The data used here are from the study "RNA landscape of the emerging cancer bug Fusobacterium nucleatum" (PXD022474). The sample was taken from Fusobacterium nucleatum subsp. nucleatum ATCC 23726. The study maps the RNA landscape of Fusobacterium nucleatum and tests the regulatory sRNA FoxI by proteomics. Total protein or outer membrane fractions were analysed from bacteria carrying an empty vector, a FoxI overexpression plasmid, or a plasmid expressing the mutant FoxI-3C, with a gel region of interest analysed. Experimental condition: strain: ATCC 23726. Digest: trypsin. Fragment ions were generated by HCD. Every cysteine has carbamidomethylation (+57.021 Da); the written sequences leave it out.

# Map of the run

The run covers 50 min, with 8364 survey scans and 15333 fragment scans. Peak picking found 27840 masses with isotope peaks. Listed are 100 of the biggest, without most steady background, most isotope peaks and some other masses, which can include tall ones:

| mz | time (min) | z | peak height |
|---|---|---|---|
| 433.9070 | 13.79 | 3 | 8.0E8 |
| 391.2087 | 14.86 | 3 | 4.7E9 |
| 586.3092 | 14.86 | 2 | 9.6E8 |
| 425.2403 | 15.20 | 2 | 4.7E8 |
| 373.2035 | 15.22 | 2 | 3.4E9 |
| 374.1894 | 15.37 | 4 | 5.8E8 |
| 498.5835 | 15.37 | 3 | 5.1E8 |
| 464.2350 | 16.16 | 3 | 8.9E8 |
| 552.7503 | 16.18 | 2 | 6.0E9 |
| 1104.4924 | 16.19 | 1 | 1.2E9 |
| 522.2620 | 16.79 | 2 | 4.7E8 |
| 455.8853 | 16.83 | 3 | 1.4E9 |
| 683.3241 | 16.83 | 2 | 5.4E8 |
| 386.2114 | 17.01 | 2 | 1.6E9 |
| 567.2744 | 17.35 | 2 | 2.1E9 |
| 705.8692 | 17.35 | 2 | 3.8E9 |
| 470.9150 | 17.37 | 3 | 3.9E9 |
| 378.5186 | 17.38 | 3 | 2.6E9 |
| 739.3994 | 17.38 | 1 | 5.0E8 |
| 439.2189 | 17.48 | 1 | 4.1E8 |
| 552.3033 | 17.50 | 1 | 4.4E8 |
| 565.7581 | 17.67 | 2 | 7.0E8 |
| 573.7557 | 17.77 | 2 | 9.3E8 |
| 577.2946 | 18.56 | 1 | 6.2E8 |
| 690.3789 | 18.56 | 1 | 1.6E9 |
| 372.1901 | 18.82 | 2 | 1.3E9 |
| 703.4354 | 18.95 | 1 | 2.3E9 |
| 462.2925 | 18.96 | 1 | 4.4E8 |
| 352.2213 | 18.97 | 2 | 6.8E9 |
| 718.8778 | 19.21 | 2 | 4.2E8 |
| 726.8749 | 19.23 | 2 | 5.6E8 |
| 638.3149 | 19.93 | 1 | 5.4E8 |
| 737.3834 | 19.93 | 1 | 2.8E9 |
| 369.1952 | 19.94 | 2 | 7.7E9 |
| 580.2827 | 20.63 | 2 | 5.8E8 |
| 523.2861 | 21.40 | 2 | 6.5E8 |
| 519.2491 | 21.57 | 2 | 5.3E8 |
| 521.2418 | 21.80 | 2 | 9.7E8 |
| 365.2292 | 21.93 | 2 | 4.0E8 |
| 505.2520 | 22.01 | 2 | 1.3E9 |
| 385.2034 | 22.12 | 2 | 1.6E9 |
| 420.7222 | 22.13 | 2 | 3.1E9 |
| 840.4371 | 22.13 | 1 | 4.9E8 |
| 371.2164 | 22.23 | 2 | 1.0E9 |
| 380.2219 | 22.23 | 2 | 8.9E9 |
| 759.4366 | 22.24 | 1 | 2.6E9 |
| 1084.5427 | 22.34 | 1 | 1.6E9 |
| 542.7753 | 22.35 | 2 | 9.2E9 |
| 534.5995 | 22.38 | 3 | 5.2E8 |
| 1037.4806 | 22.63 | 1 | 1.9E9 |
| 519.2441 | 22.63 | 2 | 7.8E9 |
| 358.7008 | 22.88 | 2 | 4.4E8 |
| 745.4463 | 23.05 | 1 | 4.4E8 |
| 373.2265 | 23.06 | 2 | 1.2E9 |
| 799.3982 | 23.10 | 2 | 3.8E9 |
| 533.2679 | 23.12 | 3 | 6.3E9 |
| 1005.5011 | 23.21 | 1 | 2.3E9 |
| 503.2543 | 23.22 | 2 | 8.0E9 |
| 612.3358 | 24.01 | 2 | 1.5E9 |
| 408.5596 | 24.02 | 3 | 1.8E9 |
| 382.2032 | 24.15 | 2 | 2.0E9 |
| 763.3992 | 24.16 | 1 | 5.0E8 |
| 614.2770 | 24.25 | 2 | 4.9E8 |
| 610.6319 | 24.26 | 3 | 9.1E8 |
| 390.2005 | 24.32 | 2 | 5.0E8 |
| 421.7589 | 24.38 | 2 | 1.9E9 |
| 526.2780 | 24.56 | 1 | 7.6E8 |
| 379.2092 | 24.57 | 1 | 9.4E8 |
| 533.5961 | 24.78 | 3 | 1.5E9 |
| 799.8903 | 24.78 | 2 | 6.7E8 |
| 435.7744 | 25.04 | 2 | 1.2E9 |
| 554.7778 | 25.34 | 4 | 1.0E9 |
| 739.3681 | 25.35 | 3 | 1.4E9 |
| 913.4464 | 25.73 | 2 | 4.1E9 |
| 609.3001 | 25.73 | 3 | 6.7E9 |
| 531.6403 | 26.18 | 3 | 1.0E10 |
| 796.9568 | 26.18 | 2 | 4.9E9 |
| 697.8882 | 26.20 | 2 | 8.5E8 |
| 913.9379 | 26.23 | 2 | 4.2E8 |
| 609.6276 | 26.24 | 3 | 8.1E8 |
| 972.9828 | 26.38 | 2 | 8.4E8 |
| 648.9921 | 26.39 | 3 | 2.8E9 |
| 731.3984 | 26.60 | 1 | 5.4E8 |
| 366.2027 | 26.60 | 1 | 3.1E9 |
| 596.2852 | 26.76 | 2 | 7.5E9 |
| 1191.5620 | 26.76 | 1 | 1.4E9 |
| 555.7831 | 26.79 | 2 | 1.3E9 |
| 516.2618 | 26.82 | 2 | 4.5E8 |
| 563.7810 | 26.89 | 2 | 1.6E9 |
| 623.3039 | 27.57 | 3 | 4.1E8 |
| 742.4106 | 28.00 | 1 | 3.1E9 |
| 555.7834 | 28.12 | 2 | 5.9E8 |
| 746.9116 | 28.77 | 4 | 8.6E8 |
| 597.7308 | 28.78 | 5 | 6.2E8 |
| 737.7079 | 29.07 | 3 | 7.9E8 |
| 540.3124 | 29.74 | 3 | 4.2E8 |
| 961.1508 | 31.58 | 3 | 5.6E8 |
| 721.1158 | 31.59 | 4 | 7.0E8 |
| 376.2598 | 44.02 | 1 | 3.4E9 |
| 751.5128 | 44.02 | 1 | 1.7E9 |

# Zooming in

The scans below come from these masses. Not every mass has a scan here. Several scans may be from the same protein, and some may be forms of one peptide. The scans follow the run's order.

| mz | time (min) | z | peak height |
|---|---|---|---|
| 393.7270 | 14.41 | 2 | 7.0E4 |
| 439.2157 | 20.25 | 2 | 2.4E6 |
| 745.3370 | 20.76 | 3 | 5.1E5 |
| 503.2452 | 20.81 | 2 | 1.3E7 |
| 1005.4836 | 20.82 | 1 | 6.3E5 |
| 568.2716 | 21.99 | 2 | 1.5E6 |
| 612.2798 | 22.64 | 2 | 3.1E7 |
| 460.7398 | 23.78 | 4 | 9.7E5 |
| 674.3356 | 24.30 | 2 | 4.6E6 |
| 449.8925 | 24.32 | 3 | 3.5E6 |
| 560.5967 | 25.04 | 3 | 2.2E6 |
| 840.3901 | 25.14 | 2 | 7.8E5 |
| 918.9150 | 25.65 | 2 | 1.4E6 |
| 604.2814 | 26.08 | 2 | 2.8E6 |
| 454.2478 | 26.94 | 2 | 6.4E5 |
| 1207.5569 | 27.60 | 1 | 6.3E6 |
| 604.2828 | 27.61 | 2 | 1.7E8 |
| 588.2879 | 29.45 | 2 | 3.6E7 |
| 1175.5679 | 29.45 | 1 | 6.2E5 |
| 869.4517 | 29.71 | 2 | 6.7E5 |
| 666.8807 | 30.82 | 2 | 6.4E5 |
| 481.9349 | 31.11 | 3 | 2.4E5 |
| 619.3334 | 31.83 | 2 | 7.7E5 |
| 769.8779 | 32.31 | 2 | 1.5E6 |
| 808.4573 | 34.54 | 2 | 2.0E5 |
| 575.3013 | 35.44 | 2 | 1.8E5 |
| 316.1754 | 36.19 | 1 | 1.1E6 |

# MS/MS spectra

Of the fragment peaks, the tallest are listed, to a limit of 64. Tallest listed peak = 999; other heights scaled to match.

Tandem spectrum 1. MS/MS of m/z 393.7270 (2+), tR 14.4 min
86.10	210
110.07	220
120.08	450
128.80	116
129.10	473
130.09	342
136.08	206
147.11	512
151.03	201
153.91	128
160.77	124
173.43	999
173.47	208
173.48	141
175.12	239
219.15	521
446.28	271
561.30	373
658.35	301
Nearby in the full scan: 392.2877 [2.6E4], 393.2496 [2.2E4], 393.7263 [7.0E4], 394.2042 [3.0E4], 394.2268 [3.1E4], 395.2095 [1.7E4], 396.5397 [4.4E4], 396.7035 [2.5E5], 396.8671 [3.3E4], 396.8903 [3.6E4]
Assignment: KPGDTIR
Confidence: 0.85
Peak assignments:
86.10	Imm-L/I
175.12	y1
561.30	y5
658.35	y6

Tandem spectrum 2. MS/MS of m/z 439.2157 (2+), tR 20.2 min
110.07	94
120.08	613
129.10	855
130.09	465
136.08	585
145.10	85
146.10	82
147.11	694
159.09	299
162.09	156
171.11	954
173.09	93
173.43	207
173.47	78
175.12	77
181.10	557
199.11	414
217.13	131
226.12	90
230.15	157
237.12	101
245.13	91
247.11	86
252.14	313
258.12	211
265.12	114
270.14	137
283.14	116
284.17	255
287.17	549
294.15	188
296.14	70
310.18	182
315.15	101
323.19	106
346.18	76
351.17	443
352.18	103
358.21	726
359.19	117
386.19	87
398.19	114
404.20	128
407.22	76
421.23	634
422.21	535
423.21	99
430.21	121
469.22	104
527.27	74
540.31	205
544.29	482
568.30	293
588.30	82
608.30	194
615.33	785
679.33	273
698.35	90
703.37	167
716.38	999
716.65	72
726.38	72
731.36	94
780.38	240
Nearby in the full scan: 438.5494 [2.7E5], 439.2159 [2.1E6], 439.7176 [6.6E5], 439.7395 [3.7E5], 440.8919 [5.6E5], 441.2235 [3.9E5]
Assignment: PTAWAGM(+15.99)K
Confidence: 0.99
Peak assignments:
129.10	y1-H2O
130.09	y1-NH3
147.11	y1
159.09	Imm-W
171.11	a2
181.10	b2-H2O
199.11	b2
252.14	b3-H2O
270.14	b3
287.17	y3-CH4SO
294.15	y2
315.15	int(WAG)
351.17	y3
358.21	y4-CH4SO
386.19	int(AWAG)
422.21	y4
430.21	parent-H2O^2
527.27	b5
544.29	y5-CH4SO
608.30	y5
615.33	y6-CH4SO
679.33	y6
716.38	y7-CH4SO
780.38	y7

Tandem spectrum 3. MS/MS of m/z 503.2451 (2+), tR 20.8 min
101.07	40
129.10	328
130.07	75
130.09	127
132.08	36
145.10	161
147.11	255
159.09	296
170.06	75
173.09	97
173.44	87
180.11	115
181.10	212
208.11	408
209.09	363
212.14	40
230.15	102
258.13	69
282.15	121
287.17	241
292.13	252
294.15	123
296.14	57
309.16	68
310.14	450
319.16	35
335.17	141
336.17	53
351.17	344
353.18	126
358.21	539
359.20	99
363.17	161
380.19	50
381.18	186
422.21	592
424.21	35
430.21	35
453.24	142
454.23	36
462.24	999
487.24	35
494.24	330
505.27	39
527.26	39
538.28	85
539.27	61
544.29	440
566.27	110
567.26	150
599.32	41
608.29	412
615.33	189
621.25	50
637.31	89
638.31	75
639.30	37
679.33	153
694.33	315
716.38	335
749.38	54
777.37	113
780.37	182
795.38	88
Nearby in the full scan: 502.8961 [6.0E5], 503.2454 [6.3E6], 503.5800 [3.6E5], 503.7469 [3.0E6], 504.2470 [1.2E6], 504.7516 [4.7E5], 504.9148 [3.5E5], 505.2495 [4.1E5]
Against scan 2, the neutral mass is about 128.06 Da heavier. The peaks in common include scan 2's y1, y2, y3, y4, y5, y6 and y7.
Assignment: QPTAWAGM(+15.99)K
Confidence: 0.99
Peak assignments:
101.07	a1
129.10	y1-H2O
130.09	y1-NH3
145.10	int(TA-CO)
147.11	y1
159.09	Imm-W
173.09	int(TA)
208.11	b2-H2O
209.09	b2-NH3
230.15	y2-CH4SO
258.13	int(AW)
287.17	y3-CH4SO
294.15	y2
296.14	y5-NH3^2
309.16	b3-H2O
310.14	b3-NH3
351.17	y3
358.21	y4-CH4SO
380.19	b4-H2O
381.18	b4-NH3
422.21	y4
430.21	y8-H2O^2
494.24	parent-H2O^2
527.26	int(PTAWA)
544.29	y5-CH4SO
566.27	b5-H2O
567.26	b5-NH3
608.29	y5
615.33	y6-CH4SO
637.31	b6-H2O
679.33	y6
694.33	b7-H2O
716.38	y7-CH4SO
780.37	y7
795.38	b8-CH4SO

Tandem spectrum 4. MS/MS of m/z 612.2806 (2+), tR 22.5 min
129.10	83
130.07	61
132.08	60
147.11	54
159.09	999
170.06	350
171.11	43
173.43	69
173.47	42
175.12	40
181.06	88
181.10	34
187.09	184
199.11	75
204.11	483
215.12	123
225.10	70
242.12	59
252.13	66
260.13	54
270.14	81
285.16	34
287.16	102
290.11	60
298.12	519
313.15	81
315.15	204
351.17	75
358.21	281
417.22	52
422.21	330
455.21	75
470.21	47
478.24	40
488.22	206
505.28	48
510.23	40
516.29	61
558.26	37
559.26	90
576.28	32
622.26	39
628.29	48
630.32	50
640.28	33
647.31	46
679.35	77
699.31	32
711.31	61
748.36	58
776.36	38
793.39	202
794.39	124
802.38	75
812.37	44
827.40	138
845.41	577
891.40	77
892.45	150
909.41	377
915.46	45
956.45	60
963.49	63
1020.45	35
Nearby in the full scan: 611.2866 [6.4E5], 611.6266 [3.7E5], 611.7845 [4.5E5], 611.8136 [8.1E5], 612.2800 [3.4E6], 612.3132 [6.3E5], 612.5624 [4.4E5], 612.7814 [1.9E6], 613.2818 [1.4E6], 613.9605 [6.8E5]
Relative to scan 3, the neutral mass is about 218.07 Da heavier. Shared peaks include scan 3's y1, y3 and y4.
Assignment: WQPTAW(+31.99)AGM(+15.99)K
Confidence: 0.90
Peak assignments:
129.10	y1-H2O
147.11	y1
159.09	Imm-W
298.12	b2-NH3
315.15	b2
351.17	y3
358.21	y4-CH4SO
422.21	y4
455.21	y8^2
488.22	int(PTAW(+31.99))
510.23	y9-H2O^2
576.28	y5-CH4SO
640.28	y5
711.31	y6
748.36	y7-CH4SO
812.37	y7
845.41	y8-CH4SO
891.40	y8-H2O
909.41	y8
1020.45	y9-NH3

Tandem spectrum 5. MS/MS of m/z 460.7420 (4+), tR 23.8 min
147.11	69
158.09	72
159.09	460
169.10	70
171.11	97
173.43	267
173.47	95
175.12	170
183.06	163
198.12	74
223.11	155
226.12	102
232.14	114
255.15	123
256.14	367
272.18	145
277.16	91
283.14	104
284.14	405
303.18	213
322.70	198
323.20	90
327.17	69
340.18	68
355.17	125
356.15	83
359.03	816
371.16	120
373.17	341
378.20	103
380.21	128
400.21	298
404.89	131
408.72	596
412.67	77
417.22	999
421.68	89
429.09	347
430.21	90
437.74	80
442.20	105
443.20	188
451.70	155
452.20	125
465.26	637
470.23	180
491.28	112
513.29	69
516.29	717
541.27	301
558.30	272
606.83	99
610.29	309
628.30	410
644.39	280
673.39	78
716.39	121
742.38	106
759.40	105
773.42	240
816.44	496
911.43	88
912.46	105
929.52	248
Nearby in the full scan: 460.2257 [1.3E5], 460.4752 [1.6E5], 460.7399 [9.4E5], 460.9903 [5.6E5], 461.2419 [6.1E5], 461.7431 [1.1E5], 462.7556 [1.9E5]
Assignment: KEDPASPWLGDKVNAGR
Confidence: 0.75
Peak assignments:
158.09	y1-NH3
159.09	Imm-W
169.10	int(PA)
171.11	int(LG)
175.12	y1
232.14	y2
284.14	int(PW)
303.18	y3
322.70	y6^2
373.17	b3
380.21	y7^2
400.21	y8-NH3^2
404.89	y11^3
408.72	y8^2
417.22	y4
465.26	y9^2
470.23	b4
516.29	y5
541.27	b5
558.30	y10^2
606.83	y11^2
610.29	b6-H2O
628.30	b6
644.39	y6
742.38	y7-NH3
816.44	y8
911.43	b8
929.52	y9

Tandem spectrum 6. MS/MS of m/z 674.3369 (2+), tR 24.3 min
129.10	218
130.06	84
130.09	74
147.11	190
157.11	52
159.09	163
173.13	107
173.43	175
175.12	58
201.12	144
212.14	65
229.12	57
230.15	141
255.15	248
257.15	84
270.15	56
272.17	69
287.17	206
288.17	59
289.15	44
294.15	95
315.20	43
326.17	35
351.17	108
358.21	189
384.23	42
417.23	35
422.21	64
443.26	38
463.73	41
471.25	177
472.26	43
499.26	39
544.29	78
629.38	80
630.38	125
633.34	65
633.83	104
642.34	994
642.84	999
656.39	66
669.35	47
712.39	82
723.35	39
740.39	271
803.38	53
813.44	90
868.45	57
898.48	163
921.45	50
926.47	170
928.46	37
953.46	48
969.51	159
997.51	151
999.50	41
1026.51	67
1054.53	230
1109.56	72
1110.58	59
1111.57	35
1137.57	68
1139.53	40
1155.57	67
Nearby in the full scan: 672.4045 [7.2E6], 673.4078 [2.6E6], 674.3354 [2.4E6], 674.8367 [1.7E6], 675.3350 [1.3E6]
Against scan 3, the neutral mass is about 342.18 Da heavier. The peaks in common include scan 3's y1, y2, y3 and y4.
Assignment: RWQPTAWAGM(+15.99)K
Confidence: 0.99
Peak assignments:
129.10	y1-H2O
130.09	y1-NH3
147.11	y1
159.09	Imm-W
230.15	y2-CH4SO
270.15	int(PTA)
287.17	y3-CH4SO
294.15	y2
315.20	a2
326.17	b2-NH3
351.17	y3
358.21	y4-CH4SO
422.21	y4
443.26	a3
463.73	b7^2
471.25	b3
499.26	b8^2
544.29	y5-CH4SO
642.34	parent-CH4SO^2
642.84	parent-CH4SO^2 M+1
669.35	b5
712.39	a6
723.35	b6-NH3
740.39	b6
898.48	a7
926.47	b7
969.51	a8
997.51	b8
1054.53	b9
1137.57	b10-CH4SO

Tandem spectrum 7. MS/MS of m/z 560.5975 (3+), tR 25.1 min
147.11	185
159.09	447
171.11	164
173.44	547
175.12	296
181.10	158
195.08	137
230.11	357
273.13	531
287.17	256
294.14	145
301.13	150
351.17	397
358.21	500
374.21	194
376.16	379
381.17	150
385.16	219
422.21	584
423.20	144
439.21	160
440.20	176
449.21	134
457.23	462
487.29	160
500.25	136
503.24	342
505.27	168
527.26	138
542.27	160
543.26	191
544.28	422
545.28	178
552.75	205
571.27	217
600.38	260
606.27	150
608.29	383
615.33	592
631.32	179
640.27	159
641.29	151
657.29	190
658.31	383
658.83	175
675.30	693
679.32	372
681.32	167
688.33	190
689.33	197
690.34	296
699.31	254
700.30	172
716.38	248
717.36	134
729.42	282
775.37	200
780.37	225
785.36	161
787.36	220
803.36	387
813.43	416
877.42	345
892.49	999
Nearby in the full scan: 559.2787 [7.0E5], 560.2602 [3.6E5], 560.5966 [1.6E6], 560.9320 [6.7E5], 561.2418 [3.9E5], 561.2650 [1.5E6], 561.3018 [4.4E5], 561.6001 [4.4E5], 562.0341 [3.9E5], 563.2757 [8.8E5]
Against scan 4, the neutral mass is about 456.22 Da heavier. The peaks in common include scan 4's y1, y3 and y4.
Assignment: NWRW(+31.99)QPTAWAGM(+15.99)K
Confidence: 0.90
Peak assignments:
147.11	y1
159.09	Imm-W
273.13	a2
287.17	y3-CH4SO
294.14	y2
301.13	b2
351.17	y3
358.21	y4-CH4SO
422.21	y4
439.21	y8^2
440.20	b3-NH3
457.23	b3
503.24	y9^2
527.26	int(PTAWA)
608.29	y5
615.33	y6-CH4SO
657.29	b4-H2O
675.30	b4
679.32	y6
681.32	y11-H2O^2
690.34	y11^2
716.38	y7-CH4SO
775.37	a5
780.37	y7
785.36	b5-H2O
803.36	b5
813.43	y8-CH4SO
877.42	y8

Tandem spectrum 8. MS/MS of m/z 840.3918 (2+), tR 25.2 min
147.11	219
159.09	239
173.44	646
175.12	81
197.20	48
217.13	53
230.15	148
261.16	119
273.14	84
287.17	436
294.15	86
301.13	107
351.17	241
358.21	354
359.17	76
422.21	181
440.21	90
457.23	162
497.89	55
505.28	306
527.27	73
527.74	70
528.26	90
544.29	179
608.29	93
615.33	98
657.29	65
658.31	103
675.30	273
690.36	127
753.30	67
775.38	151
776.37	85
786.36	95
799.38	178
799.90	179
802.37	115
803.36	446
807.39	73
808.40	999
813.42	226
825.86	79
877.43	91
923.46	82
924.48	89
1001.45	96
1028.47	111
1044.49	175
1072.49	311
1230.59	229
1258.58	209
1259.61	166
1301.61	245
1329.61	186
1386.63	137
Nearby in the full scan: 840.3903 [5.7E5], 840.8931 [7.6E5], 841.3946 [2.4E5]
Same neutral mass as scan 7, at another charge and at about the same time. The peaks in common include that scan's b4, b5, y1, y2, y3, y4, y5 and y8.
Assignment: NWRW(+31.99)QPTAWAGM(+15.99)K
Confidence: 0.90
Peak assignments:
147.11	y1
159.09	Imm-W
230.15	y2-CH4SO
273.14	a2
287.17	y3-CH4SO
294.15	y2
301.13	b2
351.17	y3
358.21	y4-CH4SO
359.17	int(TAW)
422.21	y4
440.21	b3-NH3
457.23	b3
527.74	b8-H2O^2
544.29	y5-CH4SO
608.29	y5
657.29	b4-H2O
675.30	b4
803.36	b5
808.40	parent-CH4SO^2
813.42	y8-CH4SO
877.43	y8
1001.45	b7
1044.49	a8
1072.49	b8
1230.59	a9
1258.58	b9
1301.61	a10
1329.61	b10
1386.63	b11

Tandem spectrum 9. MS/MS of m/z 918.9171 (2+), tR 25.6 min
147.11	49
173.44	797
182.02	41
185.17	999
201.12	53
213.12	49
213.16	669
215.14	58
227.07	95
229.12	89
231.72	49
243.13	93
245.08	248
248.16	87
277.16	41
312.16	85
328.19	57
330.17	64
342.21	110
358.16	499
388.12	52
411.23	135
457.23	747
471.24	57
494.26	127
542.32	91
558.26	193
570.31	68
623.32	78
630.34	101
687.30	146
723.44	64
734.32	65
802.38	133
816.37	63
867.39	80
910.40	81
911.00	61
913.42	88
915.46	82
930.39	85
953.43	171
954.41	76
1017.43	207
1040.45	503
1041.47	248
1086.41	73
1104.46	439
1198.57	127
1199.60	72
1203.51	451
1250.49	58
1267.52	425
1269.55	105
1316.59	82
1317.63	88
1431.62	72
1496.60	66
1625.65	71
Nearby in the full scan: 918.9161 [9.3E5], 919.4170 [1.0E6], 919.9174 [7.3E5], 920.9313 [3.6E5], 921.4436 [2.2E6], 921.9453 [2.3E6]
Assignment: VIEDIYSSNEEM(+15.99)YTK
Confidence: 0.99
Peak assignments:
147.11	y1
185.17	a2
201.12	int(DI-CO)
213.16	b2
215.14	int(IE-CO)
227.07	int(ED-H2O)
229.12	int(DI)
243.13	int(IE)
245.08	int(ED)
248.16	y2
277.16	int(IY)
342.21	b3
358.16	int(IED)
411.23	y3
457.23	b4
471.24	int(IEDI)
494.26	y4-CH4SO
558.26	y4
570.31	b5
687.30	y5
910.40	parent-NH3^2
930.39	y7
953.43	y8-CH4SO
1017.43	y8
1040.45	y9-CH4SO
1104.46	y9
1203.51	y10-CH4SO
1250.49	y10-NH3
1267.52	y10
1431.62	y12-CH4SO

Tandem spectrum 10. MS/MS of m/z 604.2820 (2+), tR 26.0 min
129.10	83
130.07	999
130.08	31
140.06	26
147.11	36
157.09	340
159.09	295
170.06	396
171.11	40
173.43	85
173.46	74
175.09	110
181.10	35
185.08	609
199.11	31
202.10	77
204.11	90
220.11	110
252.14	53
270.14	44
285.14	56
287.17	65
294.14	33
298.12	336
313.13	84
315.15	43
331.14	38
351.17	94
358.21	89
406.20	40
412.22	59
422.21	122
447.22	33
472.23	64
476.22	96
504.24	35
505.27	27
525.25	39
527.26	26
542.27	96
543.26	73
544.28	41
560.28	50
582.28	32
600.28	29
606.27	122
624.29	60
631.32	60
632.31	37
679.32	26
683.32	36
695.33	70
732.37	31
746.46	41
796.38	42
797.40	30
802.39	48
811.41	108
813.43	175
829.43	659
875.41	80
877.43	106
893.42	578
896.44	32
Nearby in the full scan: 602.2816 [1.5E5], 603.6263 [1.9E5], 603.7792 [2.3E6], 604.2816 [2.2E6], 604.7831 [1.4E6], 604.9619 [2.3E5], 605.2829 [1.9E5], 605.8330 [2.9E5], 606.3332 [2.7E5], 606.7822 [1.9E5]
Against scan 4, the neutral mass is about 16.00 Da lighter. The peaks in common include scan 4's b2, y1, y3 and y4. Shifted by that mass, divided by the ion's charge: that scan's y5 to 624.29, y6 to 695.33, y7 to 796.38, y8 to 893.42, y8^2 to 447.22.
Assignment: WQPTAW(+15.99)AGM(+15.99)K
Confidence: 0.75
Peak assignments:
129.10	y1-H2O
130.08	y1-NH3
147.11	y1
159.09	Imm-W
252.14	int(PTA-H2O)
270.14	int(PTA)
287.17	y3-CH4SO
294.14	y2
298.12	b2-NH3
315.15	b2
331.14	int(W(+15.99)AG)
351.17	y3
358.21	y4-CH4SO
422.21	y4
447.22	y8^2
472.23	int(PTAW(+15.99))
543.26	int(PTAW(+15.99)A)
560.28	y5-CH4SO
600.28	int(PTAW(+15.99)AG)
624.29	y5
631.32	y6-CH4SO
695.33	y6
732.37	y7-CH4SO
796.38	y7
829.43	y8-CH4SO
875.41	y8-H2O
893.42	y8

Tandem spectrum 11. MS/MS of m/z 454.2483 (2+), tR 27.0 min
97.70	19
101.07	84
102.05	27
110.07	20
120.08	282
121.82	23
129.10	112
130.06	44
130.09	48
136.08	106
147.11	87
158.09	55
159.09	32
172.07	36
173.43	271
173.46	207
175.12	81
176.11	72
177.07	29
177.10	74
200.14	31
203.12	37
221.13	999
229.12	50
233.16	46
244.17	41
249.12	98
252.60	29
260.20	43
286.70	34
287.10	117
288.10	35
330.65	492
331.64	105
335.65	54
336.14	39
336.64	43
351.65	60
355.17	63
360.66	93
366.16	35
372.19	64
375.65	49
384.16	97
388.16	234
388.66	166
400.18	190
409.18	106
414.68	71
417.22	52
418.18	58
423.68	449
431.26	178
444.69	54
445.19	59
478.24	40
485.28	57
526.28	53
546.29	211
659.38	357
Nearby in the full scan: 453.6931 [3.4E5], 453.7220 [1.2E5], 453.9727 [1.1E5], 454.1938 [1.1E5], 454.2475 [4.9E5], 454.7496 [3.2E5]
Assignment: TFLDGNIK
Confidence: 0.98
Peak assignments:
120.08	Imm-F
129.10	y1-H2O
130.09	y1-NH3
147.11	y1
221.13	a2
249.12	b2
260.20	y2
287.10	int(DGN)
400.18	int(LDGN)
431.26	y4
546.29	y5
659.38	y6

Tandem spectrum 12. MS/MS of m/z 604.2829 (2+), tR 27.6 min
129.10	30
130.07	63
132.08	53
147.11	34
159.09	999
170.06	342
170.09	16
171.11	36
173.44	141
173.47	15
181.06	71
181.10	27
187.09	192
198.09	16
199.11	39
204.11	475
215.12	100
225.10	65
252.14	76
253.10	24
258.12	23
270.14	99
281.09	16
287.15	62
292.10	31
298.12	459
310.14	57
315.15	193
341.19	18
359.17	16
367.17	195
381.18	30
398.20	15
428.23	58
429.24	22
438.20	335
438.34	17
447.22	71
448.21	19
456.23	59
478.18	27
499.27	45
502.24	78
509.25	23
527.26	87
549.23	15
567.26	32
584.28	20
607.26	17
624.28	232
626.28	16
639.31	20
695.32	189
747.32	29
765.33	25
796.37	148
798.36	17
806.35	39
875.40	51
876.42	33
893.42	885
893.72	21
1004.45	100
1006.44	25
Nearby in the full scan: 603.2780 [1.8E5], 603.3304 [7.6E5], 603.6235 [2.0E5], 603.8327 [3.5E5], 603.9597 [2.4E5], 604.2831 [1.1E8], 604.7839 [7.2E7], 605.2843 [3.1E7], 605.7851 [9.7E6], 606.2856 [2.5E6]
Relative to scan 4, the neutral mass is about 16.00 Da lighter. Shared peaks include that scan's b2 and y1. Shifted by that mass, divided by the ion's charge: scan 4's y5 to 624.28, y6 to 695.32, y7 to 796.37, y8 to 893.42, y8^2 to 447.22.
Assignment: WQPTAWAGM(+31.99)K
Confidence: 0.90
Peak assignments:
129.10	y1-H2O
147.11	y1
159.09	Imm-W
171.11	int(PT-CO)
181.10	int(PT-H2O)
199.11	int(PT)
258.12	int(AW)
287.15	a2
298.12	b2-NH3
310.14	y2
315.15	b2
359.17	int(TAW)
367.17	y3
398.20	int(QPTA)
438.20	y4
447.22	y8^2
456.23	int(PTAW)
478.18	int(WAGM(+31.99))
502.24	y9-H2O^2
527.26	int(PTAWA)
567.26	b5-NH3
584.28	b5
607.26	y5-NH3
624.28	y5
695.32	y6
796.37	y7
875.40	y8-H2O
893.42	y8
1004.45	y9-NH3

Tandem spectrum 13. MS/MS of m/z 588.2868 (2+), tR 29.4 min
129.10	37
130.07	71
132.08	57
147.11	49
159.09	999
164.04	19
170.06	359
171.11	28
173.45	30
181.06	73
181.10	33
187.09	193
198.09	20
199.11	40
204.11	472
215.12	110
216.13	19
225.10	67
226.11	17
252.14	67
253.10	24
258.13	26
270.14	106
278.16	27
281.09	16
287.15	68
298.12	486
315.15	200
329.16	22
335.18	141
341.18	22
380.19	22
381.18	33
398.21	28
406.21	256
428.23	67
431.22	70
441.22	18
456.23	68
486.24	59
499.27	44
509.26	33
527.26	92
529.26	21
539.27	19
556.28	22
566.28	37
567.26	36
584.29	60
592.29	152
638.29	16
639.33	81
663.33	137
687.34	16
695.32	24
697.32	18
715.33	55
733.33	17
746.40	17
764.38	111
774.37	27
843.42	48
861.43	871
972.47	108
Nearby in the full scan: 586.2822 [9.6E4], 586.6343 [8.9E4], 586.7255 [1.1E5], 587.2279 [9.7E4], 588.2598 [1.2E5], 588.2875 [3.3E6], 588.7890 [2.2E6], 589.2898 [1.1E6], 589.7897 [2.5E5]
Against scan 12, this peptide measures about 31.99 Da lighter. Recurring here: scan 12's b2, b5 and y1. Moved by the same mass: that scan's y2 to 278.16, y3 to 335.18, y4 to 406.21, y5 to 592.29, y6 to 663.33.
Assignment: WQPTAWAGMK
Confidence: 0.99
Peak assignments:
129.10	y1-H2O
147.11	y1
159.09	Imm-W
171.11	int(PT-CO)
181.10	int(PT-H2O)
199.11	int(PT)
258.13	int(AW)
278.16	y2
287.15	a2
298.12	b2-NH3
315.15	b2
329.16	int(AWA)
335.18	y3
398.21	int(QPTA)
406.21	y4
431.22	y8^2
456.23	int(PTAW)
486.24	y9-H2O^2
527.26	int(PTAWA)
566.28	b5-H2O
567.26	b5-NH3
584.29	b5
592.29	y5
663.33	y6
764.38	y7
843.42	y8-H2O
861.43	y8
972.47	y9-NH3

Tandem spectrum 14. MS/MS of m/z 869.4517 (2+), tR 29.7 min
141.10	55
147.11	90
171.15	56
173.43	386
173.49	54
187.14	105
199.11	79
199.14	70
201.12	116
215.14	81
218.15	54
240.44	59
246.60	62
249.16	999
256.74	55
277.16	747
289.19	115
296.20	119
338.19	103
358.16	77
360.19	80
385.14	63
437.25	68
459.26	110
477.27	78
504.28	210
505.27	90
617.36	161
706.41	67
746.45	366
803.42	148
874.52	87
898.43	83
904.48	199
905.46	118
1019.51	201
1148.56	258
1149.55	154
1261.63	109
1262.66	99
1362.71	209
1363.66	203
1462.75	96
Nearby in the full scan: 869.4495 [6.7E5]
Assignment: YIVTLEDTGELSQAAK
Confidence: 0.99
Peak assignments:
147.11	y1
187.14	int(TL-CO)
201.12	y2-NH3
215.14	int(TL)
218.15	y2
249.16	a2
277.16	b2
289.19	y3
358.16	int(LED)
459.26	b4-H2O
477.27	b4
504.28	y5
617.36	y6
803.42	y8
904.48	y9
1019.51	y10
1148.56	y11
1261.63	y12

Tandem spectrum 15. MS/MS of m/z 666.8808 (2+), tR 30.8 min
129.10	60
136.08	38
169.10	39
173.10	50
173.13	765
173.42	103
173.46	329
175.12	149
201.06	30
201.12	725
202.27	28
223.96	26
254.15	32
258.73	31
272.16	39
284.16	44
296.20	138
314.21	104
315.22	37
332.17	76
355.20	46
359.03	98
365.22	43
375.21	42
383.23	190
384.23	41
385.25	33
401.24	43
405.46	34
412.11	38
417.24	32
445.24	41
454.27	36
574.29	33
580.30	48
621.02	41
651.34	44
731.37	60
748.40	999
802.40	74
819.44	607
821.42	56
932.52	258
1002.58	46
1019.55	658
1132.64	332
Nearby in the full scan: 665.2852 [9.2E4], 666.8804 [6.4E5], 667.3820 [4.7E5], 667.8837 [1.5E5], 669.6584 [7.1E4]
Assignment: TVISLAPAYIER
Confidence: 0.99
Peak assignments:
136.08	Imm-Y
169.10	int(AP)
173.13	a2
175.12	y1
201.12	b2
296.20	b3-H2O
314.21	b3
383.23	b4-H2O
401.24	b4
417.24	y3
574.29	int(PAYIE)
580.30	y4
651.34	y5
731.37	y6-NH3
748.40	y6
802.40	y7-NH3
819.44	y7
932.52	y8
1019.55	y9
1132.64	y10

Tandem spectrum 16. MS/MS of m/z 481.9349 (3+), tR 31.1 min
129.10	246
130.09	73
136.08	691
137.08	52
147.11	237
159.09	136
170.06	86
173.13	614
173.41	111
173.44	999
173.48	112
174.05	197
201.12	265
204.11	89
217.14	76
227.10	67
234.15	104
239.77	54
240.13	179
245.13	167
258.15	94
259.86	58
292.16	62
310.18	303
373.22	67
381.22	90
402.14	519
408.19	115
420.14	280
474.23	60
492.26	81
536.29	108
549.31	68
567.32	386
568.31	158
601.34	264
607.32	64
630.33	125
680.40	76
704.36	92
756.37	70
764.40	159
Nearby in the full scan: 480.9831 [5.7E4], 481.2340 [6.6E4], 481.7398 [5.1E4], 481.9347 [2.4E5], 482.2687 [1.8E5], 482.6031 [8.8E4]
Assignment: DLKPFYLGTVYK
Confidence: 0.90
Peak assignments:
129.10	y1-H2O
130.09	y1-NH3
136.08	Imm-Y
137.08	Imm-Y M+1
147.11	y1
201.12	a2
240.13	int(GTV-H2O)
258.15	int(GTV)
292.16	b5-H2O^2
310.18	y2
373.22	int(KPF)
536.29	int(KPFY)
549.31	y5-H2O
567.32	y5
601.34	b5
680.40	y6
764.40	b6

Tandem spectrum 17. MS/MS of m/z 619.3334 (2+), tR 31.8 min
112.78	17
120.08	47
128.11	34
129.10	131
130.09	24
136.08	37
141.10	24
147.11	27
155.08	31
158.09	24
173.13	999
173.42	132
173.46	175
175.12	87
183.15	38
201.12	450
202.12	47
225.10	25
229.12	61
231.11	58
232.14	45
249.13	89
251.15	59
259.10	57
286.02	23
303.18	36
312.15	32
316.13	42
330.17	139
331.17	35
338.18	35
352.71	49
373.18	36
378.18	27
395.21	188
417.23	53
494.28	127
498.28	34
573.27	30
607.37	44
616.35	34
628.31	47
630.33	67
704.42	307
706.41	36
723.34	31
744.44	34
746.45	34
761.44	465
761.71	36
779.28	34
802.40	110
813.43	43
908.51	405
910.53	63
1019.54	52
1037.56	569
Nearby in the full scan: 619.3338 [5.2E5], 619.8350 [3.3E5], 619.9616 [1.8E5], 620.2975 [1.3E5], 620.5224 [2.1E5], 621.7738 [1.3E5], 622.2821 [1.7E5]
Assignment: TVEFGPLVYGR
Confidence: 0.99
Peak assignments:
120.08	Imm-F
136.08	Imm-Y
155.08	int(GP)
158.09	y1-NH3
173.13	a2
175.12	y1
201.12	b2
202.12	b2 M+1
229.12	int(VE)
232.14	y2
330.17	b3
352.71	y6^2
378.18	y3-NH3
395.21	y3
494.28	y4
607.37	y5
704.42	y6
761.44	y7
908.51	y8
1019.54	y9-H2O
1037.56	y9

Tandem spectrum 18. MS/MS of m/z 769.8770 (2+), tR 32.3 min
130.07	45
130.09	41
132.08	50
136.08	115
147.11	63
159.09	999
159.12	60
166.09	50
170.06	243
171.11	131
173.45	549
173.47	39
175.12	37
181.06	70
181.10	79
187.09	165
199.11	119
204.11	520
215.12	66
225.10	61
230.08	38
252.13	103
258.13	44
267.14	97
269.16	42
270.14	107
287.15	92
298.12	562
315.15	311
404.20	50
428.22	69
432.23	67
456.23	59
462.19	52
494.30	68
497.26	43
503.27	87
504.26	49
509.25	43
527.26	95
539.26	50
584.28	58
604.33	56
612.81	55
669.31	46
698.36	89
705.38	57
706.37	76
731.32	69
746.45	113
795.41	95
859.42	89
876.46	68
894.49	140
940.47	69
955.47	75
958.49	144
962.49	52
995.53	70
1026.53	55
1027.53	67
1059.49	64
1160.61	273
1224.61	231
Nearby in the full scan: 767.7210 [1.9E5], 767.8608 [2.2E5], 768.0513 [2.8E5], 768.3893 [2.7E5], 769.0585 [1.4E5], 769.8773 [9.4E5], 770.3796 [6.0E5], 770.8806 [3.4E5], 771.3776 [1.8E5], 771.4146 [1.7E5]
Compared with scan 4, this peptide measures about 315.19 Da heavier. The peaks in common include scan 4's b2. Moved by the same mass, divided by the ion's charge: that scan's y5 to 955.47 (y8 here), y6 to 1026.53 (y9 here), y8 to 1224.61 (y11 here), y8^2 to 612.81 (y11^2 here).
Assignment: WQPTAWAGM(+15.99)KVTF
Confidence: 0.99
Peak assignments:
159.09	Imm-W
166.09	y1
267.14	y2
287.15	a2
298.12	b2-NH3
315.15	b2
404.20	int(AGM(+15.99)K)
432.23	int(GM(+15.99)KV)
456.23	int(PTAW)
494.30	y4
584.28	b5
612.81	y11^2
698.36	y6
955.47	y8
1026.53	y9
1027.53	y9 M+1
1160.61	y11-CH4SO
1224.61	y11

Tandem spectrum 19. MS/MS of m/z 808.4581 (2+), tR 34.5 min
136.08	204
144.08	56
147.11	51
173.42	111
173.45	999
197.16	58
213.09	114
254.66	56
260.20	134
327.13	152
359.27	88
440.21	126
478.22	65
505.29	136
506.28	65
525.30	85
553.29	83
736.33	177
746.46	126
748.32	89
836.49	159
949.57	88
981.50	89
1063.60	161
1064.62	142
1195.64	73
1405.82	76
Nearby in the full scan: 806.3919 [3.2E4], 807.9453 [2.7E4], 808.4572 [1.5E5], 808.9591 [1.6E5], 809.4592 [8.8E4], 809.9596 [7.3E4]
Assignment: LPDNLNISNLYVLK
Confidence: 0.99
Peak assignments:
136.08	Imm-Y
147.11	y1
260.20	y2
327.13	int(PDN)
359.27	y3
440.21	b4
553.29	b5
836.49	y7
949.57	y8
981.50	b9
1063.60	y9

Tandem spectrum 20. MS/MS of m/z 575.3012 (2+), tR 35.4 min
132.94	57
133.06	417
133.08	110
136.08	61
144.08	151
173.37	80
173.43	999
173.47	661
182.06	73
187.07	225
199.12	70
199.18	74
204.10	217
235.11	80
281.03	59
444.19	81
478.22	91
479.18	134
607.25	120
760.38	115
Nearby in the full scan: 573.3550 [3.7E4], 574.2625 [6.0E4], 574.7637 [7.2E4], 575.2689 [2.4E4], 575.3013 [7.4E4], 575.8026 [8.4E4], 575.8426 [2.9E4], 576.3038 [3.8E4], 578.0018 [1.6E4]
Assignment: YWQEILIAN
Confidence: 0.99
Peak assignments:
133.06	y1
136.08	Imm-Y
187.07	y2-NH3
204.10	y2
478.22	b3
607.25	b4

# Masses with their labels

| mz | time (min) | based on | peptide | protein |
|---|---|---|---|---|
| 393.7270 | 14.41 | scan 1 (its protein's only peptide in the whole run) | KPGDTIR | DUF2357 domain-containing protein (A0A3P1VV82) (rests on one peptide) |
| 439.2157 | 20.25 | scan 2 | PTAWAGM(+15.99)K | Major outer membrane protein (D5RCR8) |
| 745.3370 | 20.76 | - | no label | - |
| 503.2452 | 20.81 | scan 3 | QPTAWAGM(+15.99)K | Major outer membrane protein (D5RCR8) |
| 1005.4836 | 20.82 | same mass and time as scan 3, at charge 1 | QPTAWAGM(+15.99)K | Major outer membrane protein (D5RCR8) |
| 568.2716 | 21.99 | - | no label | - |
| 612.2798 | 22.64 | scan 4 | WQPTAW(+31.99)AGM(+15.99)K | Major outer membrane protein (D5RCR8) |
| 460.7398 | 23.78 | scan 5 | KEDPASPWLGDKVNAGR (uncertain) | - |
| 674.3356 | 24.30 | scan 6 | RWQPTAWAGM(+15.99)K | Major outer membrane protein (D5RCR8) |
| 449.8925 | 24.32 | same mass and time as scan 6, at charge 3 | RWQPTAWAGM(+15.99)K | Major outer membrane protein (D5RCR8) |
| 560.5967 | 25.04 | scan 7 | NWRW(+31.99)QPTAWAGM(+15.99)K | Major outer membrane protein (D5RCR8) |
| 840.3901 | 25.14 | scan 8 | NWRW(+31.99)QPTAWAGM(+15.99)K | Major outer membrane protein (D5RCR8) |
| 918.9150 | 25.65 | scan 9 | VIEDIYSSNEEM(+15.99)YTK | potD |
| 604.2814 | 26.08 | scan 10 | WQPTAW(+15.99)AGM(+15.99)K (uncertain) | Major outer membrane protein (D5RCR8), if the peptide is right |
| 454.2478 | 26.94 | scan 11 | TFLDGNIK | Outer membrane autotransporter barrel domain protein (D5RFW7) |
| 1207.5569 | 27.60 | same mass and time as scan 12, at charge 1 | WQPTAWAGM(+31.99)K | Major outer membrane protein (D5RCR8) |
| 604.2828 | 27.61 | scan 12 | WQPTAWAGM(+31.99)K | Major outer membrane protein (D5RCR8) |
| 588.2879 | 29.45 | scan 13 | WQPTAWAGMK | Major outer membrane protein (D5RCR8) |
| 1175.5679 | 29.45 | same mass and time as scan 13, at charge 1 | WQPTAWAGMK | Major outer membrane protein (D5RCR8) |
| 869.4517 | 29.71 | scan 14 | YIVTLEDTGELSQAAK | Outer membrane autotransporter barrel domain protein (D5RFW7) |
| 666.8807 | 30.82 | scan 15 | TVISLAPAYIER | lpxK |
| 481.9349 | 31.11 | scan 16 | DLKPFYLGTVYK | Outer membrane autotransporter barrel domain protein (D5RFW7) |
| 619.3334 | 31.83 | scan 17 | TVEFGPLVYGR | Outer membrane autotransporter barrel domain protein (D5RFW7) |
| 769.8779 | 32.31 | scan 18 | WQPTAWAGM(+15.99)KVTF | Major outer membrane protein (D5RCR8) |
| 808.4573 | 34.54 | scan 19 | LPDNLNISNLYVLK | lpxK |
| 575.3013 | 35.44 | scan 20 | YWQEILIAN | potD |
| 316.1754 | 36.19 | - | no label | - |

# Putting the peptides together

- Scans 2, 3, 4, 6, 7, 8, 12, 13 and 18: 6 peptides of Major outer membrane protein (HMPREF0397_1003, D5RCR8). These scans cover residues 353-368 of its 368 residues. Scan 10 may belong here too.
- Scans 9 and 20: 2 peptides of ABC transporter, solute-binding protein (potD, D5RAM6). These scans cover residues 51-65 and 334-342 of its 342 residues.
- Scans 11, 14, 16 and 17: 4 peptides of Outer membrane autotransporter barrel domain protein (HMPREF0397_2102, D5RFW7). These scans cover residues 351-361, 370-385, 481-492 and 524-531 of its 649 residues.
- Scans 15 and 19: 2 peptides of Tetraacyldisaccharide 4'-kinase (lpxK, D5RCG7). These scans cover residues 255-266 and 305-318 of its 334 residues.